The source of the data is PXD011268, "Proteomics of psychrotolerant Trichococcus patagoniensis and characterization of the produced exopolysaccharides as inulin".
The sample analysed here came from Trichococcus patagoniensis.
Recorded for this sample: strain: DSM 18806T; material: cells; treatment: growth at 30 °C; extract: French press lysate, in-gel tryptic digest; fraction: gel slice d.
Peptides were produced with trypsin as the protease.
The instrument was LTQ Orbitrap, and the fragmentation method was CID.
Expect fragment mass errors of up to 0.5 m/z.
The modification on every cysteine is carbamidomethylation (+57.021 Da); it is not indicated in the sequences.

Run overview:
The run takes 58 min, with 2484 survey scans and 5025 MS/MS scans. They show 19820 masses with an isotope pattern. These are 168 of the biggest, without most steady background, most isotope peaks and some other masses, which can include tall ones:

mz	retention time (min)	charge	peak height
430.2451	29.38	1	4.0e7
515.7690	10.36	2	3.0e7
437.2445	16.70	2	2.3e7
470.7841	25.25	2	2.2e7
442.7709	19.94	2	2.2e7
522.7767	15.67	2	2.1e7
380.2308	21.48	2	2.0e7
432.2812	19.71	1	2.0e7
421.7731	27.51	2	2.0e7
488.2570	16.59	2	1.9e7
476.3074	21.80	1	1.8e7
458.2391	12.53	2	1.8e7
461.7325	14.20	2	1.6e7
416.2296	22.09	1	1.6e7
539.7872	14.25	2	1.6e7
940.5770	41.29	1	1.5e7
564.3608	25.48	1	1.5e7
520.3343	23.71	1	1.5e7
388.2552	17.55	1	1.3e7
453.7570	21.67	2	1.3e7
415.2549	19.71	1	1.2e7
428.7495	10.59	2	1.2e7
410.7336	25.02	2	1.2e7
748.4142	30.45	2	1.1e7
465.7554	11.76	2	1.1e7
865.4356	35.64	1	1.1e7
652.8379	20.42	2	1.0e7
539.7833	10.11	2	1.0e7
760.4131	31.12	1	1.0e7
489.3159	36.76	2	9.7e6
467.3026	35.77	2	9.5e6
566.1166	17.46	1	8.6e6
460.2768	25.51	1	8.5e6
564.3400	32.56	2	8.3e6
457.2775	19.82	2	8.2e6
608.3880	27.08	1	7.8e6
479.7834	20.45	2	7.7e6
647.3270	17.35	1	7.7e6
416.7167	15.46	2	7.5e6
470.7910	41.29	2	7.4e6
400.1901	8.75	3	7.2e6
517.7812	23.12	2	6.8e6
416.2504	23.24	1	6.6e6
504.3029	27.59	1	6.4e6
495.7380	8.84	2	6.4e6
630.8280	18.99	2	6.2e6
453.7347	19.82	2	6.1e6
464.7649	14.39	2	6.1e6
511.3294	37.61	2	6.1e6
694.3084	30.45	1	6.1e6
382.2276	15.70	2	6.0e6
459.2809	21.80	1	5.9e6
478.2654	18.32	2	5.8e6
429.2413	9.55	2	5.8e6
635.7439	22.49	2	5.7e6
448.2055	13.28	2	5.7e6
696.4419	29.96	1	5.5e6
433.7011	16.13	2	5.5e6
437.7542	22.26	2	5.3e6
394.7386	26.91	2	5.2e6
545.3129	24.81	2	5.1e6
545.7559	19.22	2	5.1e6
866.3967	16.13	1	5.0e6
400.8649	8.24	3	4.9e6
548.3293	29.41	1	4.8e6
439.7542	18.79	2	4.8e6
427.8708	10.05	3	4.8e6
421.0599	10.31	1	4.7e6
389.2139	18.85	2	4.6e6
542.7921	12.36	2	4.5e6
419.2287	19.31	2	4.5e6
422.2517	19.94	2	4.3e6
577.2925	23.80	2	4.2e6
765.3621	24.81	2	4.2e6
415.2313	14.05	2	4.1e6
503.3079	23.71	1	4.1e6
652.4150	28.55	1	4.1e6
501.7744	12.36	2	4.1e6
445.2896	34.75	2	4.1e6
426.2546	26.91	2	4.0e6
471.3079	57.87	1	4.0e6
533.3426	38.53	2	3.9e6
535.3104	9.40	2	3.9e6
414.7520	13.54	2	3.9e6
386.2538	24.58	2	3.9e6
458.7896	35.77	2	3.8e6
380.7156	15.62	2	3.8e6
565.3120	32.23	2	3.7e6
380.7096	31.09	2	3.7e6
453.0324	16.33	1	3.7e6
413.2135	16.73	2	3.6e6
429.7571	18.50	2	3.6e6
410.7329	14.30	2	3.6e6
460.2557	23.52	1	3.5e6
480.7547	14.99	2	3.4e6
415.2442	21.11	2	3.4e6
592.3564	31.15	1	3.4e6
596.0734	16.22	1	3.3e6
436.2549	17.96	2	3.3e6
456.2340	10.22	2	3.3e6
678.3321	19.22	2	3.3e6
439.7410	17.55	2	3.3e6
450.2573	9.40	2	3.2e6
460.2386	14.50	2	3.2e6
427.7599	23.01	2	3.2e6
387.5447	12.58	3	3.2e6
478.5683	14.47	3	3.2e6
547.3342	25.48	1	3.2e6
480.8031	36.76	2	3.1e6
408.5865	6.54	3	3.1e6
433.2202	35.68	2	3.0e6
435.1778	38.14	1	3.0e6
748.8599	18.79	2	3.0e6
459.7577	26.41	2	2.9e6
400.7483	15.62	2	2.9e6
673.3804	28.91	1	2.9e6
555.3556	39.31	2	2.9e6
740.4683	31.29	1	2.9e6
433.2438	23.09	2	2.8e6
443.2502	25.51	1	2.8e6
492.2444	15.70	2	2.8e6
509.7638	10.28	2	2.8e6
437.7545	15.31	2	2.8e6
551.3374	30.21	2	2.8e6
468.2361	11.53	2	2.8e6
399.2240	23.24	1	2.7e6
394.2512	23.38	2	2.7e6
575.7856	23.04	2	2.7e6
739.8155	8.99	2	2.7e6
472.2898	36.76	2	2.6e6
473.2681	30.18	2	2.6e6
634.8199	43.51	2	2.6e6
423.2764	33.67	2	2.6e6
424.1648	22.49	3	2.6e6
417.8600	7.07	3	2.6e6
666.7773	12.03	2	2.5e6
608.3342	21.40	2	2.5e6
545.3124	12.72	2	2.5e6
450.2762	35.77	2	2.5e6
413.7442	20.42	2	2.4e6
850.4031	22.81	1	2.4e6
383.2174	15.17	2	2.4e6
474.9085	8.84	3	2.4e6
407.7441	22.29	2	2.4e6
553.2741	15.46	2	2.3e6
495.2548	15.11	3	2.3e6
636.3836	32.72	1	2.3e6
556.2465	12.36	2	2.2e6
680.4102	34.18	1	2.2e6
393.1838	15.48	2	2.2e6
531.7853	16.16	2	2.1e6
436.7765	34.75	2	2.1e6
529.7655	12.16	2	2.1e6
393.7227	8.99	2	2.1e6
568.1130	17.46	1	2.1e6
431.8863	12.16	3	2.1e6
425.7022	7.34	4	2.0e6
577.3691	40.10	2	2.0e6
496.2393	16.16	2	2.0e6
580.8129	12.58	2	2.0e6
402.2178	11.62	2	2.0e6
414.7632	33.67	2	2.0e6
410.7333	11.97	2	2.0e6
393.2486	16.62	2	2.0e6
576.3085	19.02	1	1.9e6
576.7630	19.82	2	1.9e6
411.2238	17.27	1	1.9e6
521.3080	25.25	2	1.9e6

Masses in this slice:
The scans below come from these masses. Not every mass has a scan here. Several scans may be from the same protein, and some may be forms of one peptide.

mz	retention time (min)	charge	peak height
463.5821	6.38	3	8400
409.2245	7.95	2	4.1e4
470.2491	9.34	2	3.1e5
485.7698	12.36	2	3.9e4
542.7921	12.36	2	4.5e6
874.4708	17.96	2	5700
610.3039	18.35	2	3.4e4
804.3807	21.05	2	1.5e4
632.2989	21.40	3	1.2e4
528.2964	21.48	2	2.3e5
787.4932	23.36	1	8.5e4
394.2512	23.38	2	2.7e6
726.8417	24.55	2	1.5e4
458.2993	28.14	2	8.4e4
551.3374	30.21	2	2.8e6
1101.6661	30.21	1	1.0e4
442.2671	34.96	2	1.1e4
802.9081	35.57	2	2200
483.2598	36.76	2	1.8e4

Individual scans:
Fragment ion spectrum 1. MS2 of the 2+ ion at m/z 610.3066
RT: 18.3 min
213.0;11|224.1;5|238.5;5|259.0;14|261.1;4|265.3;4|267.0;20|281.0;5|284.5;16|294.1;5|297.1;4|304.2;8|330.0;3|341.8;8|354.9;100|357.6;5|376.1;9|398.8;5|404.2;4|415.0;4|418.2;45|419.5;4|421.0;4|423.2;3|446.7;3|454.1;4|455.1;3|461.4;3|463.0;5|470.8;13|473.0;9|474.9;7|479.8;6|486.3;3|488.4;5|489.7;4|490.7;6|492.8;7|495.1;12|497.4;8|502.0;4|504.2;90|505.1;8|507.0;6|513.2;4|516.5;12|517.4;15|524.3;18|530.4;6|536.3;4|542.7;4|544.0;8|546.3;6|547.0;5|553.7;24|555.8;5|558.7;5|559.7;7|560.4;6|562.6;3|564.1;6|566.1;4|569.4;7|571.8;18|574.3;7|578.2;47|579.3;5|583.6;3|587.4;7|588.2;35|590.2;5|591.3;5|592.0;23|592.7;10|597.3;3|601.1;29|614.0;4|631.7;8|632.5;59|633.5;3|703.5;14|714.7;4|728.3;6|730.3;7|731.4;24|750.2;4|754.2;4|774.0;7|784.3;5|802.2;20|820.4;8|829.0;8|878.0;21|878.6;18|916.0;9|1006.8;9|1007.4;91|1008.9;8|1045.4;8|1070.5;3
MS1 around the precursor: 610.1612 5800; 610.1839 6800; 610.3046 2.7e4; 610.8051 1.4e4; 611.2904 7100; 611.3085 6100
Candidate sequences:
1. LVEM[Oxidation]VDVNER, 0.99
From: 16S rRNA m(2)G 1207 methyltransferase (C8U37_1114, A0A2T5IJC3)
Fragment matches: [(213.0, "b2"), (304.2, "y2"), (418.2, "y3"), (504.2, "y8^2+"), (517.4, "y4"), (553.7, "y9^2+"), (588.2, "b5"), (632.5, "y5"), (633.5, "y5 isotope"), (703.5, "b6"), (731.4, "y6"), (802.2, "b7"), (878.6, "y7"), (1007.4, "y8"), (1045.4, "b9")]

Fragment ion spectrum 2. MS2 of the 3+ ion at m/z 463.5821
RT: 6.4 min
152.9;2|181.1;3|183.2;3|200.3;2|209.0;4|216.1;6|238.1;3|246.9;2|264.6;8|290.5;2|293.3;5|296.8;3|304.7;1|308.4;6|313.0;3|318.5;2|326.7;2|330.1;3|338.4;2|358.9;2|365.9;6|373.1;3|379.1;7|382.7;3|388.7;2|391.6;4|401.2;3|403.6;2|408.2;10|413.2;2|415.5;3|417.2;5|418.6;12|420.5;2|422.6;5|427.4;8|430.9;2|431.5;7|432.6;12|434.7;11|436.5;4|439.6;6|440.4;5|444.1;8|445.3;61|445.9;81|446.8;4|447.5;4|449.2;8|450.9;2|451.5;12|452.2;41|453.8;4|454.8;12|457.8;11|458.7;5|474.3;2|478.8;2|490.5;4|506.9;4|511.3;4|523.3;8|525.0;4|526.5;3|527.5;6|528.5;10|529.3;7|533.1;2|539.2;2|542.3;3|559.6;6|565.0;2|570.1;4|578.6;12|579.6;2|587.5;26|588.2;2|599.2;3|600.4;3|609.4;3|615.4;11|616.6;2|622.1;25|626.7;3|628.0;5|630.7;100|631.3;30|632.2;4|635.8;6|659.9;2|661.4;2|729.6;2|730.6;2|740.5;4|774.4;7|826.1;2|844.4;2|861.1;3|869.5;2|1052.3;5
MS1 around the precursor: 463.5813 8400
Candidate sequences:
1. KSQTNTNSPQKR, 0.99
From: Small ribosomal subunit protein uS12 (rpsL, A0A2T5IPA5)
Fragment matches: [(264.6, "y4^2+"), (445.3, "b4"), (457.8, "prec-18^3+"), (523.3, "y9^2+"), (528.5, "y4"), (578.6, "y10-18^2+"), (587.5, "y10^2+"), (615.4, "y5"), (616.6, "y5 isotope"), (622.1, "y11-18^2+"), (630.7, "y11^2+"), (774.4, "b7")]

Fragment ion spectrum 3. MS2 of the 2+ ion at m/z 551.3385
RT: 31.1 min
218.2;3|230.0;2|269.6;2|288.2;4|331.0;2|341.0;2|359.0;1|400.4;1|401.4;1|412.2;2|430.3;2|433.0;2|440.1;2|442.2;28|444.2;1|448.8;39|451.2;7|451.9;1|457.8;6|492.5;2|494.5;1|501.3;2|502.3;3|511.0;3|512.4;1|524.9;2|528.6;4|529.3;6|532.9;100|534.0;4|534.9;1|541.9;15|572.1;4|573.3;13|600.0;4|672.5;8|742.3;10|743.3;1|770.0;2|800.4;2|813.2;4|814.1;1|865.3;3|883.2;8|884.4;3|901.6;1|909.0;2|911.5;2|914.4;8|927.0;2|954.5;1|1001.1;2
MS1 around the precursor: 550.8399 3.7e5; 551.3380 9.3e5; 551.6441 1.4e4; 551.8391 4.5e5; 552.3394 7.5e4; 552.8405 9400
Candidate sequences:
1. LSTQVATILR, 0.99
From: Large ribosomal subunit protein uL13 (rplM, A0A2T5IHD5)
Fragment matches: [(288.2, "y2"), (412.2, "b4-18"), (442.2, "y8-18^2+"), (451.2, "y8^2+"), (501.3, "a5"), (502.3, "y4"), (529.3, "b5"), (573.3, "y5"), (672.5, "y6"), (800.4, "y7")]

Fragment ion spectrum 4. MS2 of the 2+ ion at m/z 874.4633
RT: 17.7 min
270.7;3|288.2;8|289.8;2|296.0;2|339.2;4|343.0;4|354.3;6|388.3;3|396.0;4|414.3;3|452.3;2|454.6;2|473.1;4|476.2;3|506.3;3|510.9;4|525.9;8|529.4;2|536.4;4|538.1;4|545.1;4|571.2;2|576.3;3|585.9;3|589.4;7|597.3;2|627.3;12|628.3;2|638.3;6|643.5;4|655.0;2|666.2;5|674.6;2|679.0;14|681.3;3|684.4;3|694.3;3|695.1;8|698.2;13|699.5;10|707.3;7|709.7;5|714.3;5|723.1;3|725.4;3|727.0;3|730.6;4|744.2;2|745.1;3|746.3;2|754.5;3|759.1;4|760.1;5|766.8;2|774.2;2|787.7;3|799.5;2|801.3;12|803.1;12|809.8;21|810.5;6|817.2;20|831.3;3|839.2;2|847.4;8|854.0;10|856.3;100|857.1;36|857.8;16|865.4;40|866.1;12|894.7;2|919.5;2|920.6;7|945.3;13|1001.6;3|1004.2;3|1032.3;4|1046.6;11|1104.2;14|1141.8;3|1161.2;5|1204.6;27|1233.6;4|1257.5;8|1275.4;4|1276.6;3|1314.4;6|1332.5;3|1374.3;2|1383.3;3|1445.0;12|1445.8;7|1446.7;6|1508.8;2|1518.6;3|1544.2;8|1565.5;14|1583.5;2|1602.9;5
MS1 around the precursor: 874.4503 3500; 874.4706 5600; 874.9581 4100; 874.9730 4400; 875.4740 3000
Candidate sequences:
1. ETEIATGTKTEAAAAVGK, 0.99
From: Large ribosomal subunit protein uL18 (rplR, A0A2T5IP88)
Fragment matches: [(525.9, "b5-18"), (627.3, "b6-18"), (628.3, "b6-18 isotope"), (698.2, "y8-18"), (803.1, "b8"), (809.8, "y17^2+"), (817.2, "y9"), (865.4, "prec-18^2+"), (945.3, "y10"), (1032.3, "b10"), (1046.6, "y11"), (1204.6, "y13"), (1257.5, "y14-18"), (1583.5, "b17-18")]

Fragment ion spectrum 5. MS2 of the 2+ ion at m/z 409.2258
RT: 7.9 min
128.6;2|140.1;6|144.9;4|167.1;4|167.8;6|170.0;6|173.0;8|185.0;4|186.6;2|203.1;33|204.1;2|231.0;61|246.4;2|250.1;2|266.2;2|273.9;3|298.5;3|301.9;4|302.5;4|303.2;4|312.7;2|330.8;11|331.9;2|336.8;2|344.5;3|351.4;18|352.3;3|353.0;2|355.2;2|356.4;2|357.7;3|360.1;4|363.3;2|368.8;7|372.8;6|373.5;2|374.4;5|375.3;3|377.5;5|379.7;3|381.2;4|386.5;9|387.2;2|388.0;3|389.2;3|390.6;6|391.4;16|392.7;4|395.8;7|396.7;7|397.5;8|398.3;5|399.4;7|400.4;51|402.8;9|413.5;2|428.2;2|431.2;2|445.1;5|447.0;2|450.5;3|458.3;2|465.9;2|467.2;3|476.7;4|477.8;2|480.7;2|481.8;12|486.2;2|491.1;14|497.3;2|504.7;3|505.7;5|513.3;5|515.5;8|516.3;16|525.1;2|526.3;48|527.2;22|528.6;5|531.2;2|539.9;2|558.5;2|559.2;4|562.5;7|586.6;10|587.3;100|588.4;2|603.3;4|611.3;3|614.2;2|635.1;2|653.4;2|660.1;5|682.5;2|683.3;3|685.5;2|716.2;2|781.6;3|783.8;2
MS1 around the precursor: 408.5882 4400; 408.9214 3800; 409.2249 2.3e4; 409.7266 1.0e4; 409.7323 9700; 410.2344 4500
Candidate sequences:
1. TEAAAAVGK, 0.99
From: Large ribosomal subunit protein uL18 (rplR, A0A2T5IP88)
Fragment matches: [(203.1, "a2"), (231.0, "b2"), (303.2, "y3"), (400.4, "prec-18^2+"), (516.3, "y6"), (587.3, "y7"), (588.4, "y7 isotope"), (614.2, "b7")]

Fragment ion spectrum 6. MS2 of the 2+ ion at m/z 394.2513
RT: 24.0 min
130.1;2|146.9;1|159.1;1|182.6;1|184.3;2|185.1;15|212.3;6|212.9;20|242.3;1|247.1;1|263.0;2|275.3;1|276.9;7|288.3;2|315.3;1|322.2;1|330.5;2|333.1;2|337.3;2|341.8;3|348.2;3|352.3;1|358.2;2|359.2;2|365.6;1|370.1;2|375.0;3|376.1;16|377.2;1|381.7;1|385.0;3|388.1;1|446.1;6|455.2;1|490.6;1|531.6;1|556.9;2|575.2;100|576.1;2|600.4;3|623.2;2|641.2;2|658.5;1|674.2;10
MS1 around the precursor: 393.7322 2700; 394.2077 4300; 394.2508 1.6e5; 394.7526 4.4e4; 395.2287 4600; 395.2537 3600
Candidate sequences:
1. LVELSVK, 0.98
From: Large ribosomal subunit protein uL13 (rplM, A0A2T5IHD5)
Fragment matches: [(185.1, "a2"), (212.9, "b2"), (333.1, "y3"), (385.0, "prec-18^2+"), (446.1, "y4"), (575.2, "y5"), (576.1, "y5 isotope"), (674.2, "y6")]

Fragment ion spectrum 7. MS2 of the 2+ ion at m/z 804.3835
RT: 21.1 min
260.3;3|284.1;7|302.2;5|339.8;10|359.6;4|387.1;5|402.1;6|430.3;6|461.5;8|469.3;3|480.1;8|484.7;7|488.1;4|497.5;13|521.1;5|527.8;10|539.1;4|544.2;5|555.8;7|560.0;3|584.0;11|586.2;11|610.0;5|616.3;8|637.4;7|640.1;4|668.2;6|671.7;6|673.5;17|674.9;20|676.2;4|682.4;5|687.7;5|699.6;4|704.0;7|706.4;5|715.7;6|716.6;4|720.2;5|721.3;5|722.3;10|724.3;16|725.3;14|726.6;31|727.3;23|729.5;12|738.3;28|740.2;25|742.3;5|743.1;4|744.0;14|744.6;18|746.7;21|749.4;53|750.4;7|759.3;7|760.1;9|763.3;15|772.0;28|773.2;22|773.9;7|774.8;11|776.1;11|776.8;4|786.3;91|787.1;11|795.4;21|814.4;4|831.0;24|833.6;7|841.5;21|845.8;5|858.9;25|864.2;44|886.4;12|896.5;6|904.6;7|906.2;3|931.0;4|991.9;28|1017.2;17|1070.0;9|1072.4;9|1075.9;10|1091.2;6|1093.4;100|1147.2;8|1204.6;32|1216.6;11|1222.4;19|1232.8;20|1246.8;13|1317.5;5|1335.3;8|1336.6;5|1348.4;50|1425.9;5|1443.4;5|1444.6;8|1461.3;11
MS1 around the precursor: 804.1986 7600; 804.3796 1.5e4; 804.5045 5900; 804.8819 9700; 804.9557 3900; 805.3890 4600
Candidate sequences:
1. GTNLETQDPNYDIK, 0.99
From: Ribonucleoside-triphosphate reductase class III catalytic subunit (C8U37_11194, A0A2T5IJN1)
Fragment matches: [(521.1, "y4-17"), (616.3, "b6"), (668.2, "y11^2+"), (749.4, "y6"), (750.4, "y6 isotope"), (776.1, "y13^2+"), (795.4, "prec-18^2+"), (864.2, "y7"), (1093.4, "y9"), (1222.4, "y10"), (1317.5, "y11-18"), (1348.4, "b12"), (1444.6, "b13-17")]

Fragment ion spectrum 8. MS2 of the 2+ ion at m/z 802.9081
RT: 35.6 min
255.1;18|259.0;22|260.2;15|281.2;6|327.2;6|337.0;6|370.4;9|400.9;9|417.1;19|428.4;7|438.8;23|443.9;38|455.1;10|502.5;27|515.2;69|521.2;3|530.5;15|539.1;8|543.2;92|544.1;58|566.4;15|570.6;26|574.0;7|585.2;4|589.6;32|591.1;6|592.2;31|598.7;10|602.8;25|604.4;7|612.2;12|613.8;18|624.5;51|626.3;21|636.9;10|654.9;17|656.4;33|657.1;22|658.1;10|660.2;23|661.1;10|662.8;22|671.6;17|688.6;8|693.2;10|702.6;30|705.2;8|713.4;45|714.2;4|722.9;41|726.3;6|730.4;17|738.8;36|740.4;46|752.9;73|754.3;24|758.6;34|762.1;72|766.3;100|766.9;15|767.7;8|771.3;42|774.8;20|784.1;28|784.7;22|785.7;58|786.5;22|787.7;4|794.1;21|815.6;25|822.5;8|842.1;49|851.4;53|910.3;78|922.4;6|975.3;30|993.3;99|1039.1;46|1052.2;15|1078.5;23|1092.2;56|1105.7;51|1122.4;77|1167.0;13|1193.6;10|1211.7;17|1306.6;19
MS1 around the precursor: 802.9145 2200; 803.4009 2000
Candidate sequences:
1. VQALAEAAREN[Deamidated]GLDF, 0.95
From: Large ribosomal subunit protein uL18 (rplR, A0A2T5IP88)
Fragment matches: [(455.1, "a5"), (612.2, "b6"), (662.8, "b13^2+"), (726.3, "a8"), (754.3, "b8"), (851.4, "y7"), (910.3, "b9"), (922.4, "y8"), (993.3, "y9"), (1122.4, "y10"), (1193.6, "y11 or b12-18"), (1306.6, "y12 or b13-18")]

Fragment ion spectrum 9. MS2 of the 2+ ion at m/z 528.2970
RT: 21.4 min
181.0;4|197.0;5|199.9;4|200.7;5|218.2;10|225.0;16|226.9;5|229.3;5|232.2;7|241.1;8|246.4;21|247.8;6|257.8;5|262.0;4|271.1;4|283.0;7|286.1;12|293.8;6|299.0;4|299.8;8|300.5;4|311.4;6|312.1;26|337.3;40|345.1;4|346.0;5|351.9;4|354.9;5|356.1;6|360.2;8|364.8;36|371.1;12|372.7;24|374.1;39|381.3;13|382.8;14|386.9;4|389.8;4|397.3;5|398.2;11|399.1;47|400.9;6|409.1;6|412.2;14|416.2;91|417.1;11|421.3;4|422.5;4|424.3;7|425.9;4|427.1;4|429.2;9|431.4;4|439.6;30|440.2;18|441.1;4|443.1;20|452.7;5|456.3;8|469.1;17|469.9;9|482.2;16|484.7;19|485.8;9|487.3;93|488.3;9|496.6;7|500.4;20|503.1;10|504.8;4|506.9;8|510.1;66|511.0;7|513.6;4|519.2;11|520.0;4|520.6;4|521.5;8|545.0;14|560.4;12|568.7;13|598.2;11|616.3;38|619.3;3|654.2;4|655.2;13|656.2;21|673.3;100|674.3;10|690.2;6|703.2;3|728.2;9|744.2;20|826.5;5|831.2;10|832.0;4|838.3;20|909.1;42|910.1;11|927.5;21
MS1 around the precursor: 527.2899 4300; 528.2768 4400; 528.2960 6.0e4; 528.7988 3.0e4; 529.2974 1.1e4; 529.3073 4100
Candidate sequences:
1. [Gln->pyro-Glu]-QISAGELRAK, 0.99
From: Large ribosomal subunit protein uL13 (rplM, A0A2T5IHD5)
Fragment matches: [(197.0, "a2"), (218.2, "y2"), (225.0, "b2"), (312.1, "b3"), (337.3, "y6^2+"), (356.1, "y3-18"), (372.7, "y7^2+"), (374.1, "y3"), (416.2, "y8^2+"), (440.2, "b5"), (441.1, "b5 isotope"), (469.1, "y4-18"), (487.3, "y4"), (488.3, "y4 isotope"), (519.2, "prec-18^2+"), (598.2, "y5-18"), (616.3, "y5"), (655.2, "y6-18"), (656.2, "y6-17"), (673.3, "y6"), (674.3, "y6 isotope"), (744.2, "y7"), (831.2, "y8"), (838.3, "b8"), (909.1, "b9"), (910.1, "b9 isotope")]

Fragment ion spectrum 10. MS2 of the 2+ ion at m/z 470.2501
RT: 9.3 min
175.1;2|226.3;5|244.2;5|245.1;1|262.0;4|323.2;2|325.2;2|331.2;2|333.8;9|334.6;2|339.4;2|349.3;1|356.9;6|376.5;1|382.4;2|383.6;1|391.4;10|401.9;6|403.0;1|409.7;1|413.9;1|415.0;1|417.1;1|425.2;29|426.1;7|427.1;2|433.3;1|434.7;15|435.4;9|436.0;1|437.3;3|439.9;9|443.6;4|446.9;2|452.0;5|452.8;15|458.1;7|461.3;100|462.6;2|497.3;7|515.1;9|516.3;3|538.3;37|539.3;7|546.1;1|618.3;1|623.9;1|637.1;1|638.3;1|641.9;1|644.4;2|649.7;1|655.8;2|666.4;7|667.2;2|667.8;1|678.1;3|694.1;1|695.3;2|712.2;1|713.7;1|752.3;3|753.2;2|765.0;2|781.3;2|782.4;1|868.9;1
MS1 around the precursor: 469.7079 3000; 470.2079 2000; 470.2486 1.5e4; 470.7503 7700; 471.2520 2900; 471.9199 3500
Candidate sequences:
1. ASDKIYSR, 0.99
From: Large ribosomal subunit protein uL13 (rplM, A0A2T5IHD5)
Fragment matches: [(175.1, "y1"), (244.2, "y2-18"), (262.0, "y2"), (333.8, "y5^2+"), (391.4, "y6^2+"), (401.9, "b4"), (403.0, "b4 isotope"), (425.2, "y3"), (426.1, "y3 isotope"), (434.7, "y7^2+"), (461.3, "prec-18^2+"), (497.3, "b5-18"), (515.1, "b5"), (516.3, "b5 isotope"), (538.3, "y4"), (539.3, "y4 isotope"), (666.4, "y5"), (678.1, "b6")]

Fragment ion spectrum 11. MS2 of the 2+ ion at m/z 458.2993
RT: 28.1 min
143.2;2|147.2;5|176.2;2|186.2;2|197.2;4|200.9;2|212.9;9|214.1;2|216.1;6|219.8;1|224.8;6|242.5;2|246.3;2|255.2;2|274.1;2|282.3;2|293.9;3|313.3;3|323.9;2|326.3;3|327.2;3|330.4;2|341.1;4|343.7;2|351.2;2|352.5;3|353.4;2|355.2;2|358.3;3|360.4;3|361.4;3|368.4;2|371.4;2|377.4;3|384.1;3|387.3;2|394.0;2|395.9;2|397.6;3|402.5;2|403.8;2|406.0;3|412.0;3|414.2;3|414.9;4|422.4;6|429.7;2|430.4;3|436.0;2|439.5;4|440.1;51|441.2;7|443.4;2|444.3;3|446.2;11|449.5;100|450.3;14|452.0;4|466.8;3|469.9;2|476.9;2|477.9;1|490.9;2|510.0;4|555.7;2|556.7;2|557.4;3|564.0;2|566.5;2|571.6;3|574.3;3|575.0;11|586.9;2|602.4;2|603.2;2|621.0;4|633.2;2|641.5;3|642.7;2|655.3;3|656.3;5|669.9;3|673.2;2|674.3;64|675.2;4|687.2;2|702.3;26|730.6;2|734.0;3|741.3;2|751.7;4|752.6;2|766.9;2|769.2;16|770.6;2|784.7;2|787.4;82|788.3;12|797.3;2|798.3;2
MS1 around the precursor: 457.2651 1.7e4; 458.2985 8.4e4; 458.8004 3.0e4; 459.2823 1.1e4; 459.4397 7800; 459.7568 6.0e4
Relative to scan 6, the neutral mass is about 128.10 Da heavier. Shared peaks include scan 6's y4, y5 and y6. Moved by the same mass: that scan's b2 to 341.1 (b3 here).
Candidate sequences:
1. KLVELSVK, 0.95
From: Large ribosomal subunit protein uL13 (rplM, A0A2T5IHD5)
Fragment matches: [(341.1, "b3"), (446.2, "y4"), (449.5, "prec-18^2+"), (575.0, "y5"), (656.3, "y6-18"), (674.3, "y6"), (675.2, "y6 isotope"), (769.2, "b7"), (787.4, "y7"), (788.3, "y7 isotope")]

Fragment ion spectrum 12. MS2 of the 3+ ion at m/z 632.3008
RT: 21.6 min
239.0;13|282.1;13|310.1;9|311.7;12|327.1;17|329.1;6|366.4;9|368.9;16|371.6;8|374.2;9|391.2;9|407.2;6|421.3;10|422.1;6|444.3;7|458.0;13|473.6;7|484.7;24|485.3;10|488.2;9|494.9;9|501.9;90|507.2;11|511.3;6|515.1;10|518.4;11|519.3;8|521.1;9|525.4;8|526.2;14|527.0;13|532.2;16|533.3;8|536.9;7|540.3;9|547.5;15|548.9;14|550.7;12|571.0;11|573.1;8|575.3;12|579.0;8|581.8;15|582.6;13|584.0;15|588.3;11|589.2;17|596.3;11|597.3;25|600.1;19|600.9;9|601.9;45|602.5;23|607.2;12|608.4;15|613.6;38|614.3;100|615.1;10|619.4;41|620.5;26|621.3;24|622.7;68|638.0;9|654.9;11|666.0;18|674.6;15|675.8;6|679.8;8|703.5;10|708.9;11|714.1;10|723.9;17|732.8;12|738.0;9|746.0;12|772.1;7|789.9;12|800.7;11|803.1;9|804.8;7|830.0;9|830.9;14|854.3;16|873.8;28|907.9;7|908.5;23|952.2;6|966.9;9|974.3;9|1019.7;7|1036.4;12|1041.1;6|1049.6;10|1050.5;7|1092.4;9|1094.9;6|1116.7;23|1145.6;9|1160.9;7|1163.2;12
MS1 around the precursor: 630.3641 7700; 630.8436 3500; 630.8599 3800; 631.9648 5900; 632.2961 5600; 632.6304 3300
Candidate sequences: no reliable match

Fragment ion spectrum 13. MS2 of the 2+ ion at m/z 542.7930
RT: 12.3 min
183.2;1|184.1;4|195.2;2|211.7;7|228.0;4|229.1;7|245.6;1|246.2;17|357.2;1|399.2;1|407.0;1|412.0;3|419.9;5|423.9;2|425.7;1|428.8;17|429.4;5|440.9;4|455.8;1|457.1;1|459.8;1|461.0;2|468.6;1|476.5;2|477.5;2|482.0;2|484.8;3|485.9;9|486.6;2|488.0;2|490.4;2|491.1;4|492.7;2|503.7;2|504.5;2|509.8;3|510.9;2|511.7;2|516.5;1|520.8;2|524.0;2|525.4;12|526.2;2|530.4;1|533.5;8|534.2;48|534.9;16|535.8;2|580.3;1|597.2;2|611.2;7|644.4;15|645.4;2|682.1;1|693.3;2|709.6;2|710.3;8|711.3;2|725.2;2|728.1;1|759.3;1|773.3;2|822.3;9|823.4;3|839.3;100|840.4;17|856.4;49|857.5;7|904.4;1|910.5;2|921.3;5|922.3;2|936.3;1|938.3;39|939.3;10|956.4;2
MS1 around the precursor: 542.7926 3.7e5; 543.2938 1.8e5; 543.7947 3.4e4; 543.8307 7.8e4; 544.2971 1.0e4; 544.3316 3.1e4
Candidate sequences:
1. NNPDRLEVK, 0.99
From: Large ribosomal subunit protein bL33 (rpmG, A0A2T5ILD9)
Fragment matches: [(228.0, "y2-18"), (246.2, "y2"), (428.8, "y7^2+"), (485.9, "y8^2+"), (644.4, "y5"), (645.4, "y5 isotope"), (710.3, "b6"), (711.3, "b6 isotope"), (822.3, "b7-17"), (823.4, "b7-17 isotope"), (839.3, "b7"), (840.4, "b7 isotope"), (856.4, "y7"), (857.5, "y7 isotope"), (938.3, "b8"), (939.3, "b8 isotope")]

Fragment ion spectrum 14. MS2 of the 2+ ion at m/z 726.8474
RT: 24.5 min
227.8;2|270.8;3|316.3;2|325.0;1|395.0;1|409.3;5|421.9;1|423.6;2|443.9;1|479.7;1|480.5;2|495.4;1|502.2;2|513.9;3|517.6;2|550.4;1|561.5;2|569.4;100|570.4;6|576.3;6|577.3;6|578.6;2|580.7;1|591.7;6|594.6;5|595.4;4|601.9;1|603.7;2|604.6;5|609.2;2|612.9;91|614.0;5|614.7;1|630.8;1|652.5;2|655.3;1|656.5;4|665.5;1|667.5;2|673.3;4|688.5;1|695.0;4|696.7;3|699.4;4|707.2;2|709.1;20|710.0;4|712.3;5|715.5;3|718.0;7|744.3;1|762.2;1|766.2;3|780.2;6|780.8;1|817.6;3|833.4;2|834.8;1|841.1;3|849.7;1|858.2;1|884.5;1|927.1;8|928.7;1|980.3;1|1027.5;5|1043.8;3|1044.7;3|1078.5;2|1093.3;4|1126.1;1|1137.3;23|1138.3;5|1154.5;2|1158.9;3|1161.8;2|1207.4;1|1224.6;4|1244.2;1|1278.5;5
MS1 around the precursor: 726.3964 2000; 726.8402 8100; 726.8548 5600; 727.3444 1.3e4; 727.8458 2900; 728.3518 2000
Candidate sequences:
1. DISPLM[Oxidation]ANGEAYR, 0.99
From: Adenine phosphoribosyltransferase (apt, A0A2T5IKA8)
Fragment matches: [(409.3, "y3"), (569.4, "y10^2+"), (577.3, "y5-18"), (612.9, "y11^2+"), (673.3, "b6"), (709.1, "y6"), (710.0, "y6 isotope"), (780.2, "y7"), (927.1, "y8"), (1137.3, "y10"), (1138.3, "y10 isotope"), (1224.6, "y11"), (1278.5, "b12")]

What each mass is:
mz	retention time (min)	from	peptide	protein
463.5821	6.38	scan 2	KSQTNTNSPQKR	rpsL
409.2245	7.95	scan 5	TEAAAAVGK	rplR
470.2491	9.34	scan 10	ASDKIYSR	rplM
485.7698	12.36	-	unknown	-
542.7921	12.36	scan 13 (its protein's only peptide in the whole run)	NNPDRLEVK	rpmG (rests on one peptide)
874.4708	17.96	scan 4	ETEIATGTKTEAAAAVGK	rplR
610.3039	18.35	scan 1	LVEM[Oxidation]VDVNER	16S rRNA m(2)G 1207 methyltransferase (A0A2T5IJC3)
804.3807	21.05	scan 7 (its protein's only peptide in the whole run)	GTNLETQDPNYDIK	Ribonucleoside-triphosphate reductase class III catalytic subunit (A0A2T5IJN1) (rests on one peptide)
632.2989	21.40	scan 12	unknown	-
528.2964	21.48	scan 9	[Gln->pyro-Glu]-QISAGELRAK	rplM
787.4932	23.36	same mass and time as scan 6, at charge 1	LVELSVK	rplM
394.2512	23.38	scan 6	LVELSVK	rplM
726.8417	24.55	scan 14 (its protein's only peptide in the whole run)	DISPLM[Oxidation]ANGEAYR	apt (rests on one peptide)
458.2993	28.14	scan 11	KLVELSVK	rplM
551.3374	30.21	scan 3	LSTQVATILR	rplM
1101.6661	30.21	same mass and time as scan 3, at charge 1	LSTQVATILR	rplM
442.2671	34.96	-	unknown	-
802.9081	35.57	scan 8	VQALAEAAREN[Deamidated]GLDF	rplR
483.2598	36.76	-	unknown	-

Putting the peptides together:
- Scans 3, 6, 9, 10 and 11: 5 peptides of Large ribosomal subunit protein uL13 (rplM, A0A2T5IHD5). These scans cover residues 29-38, 70-77, 87-96 and 100-107 of its 147 residues.
- Scans 4, 5 and 8: 3 peptides of Large ribosomal subunit protein uL18 (rplR, A0A2T5IP88). These scans cover residues 60-77 and 104-118 of its 118 residues.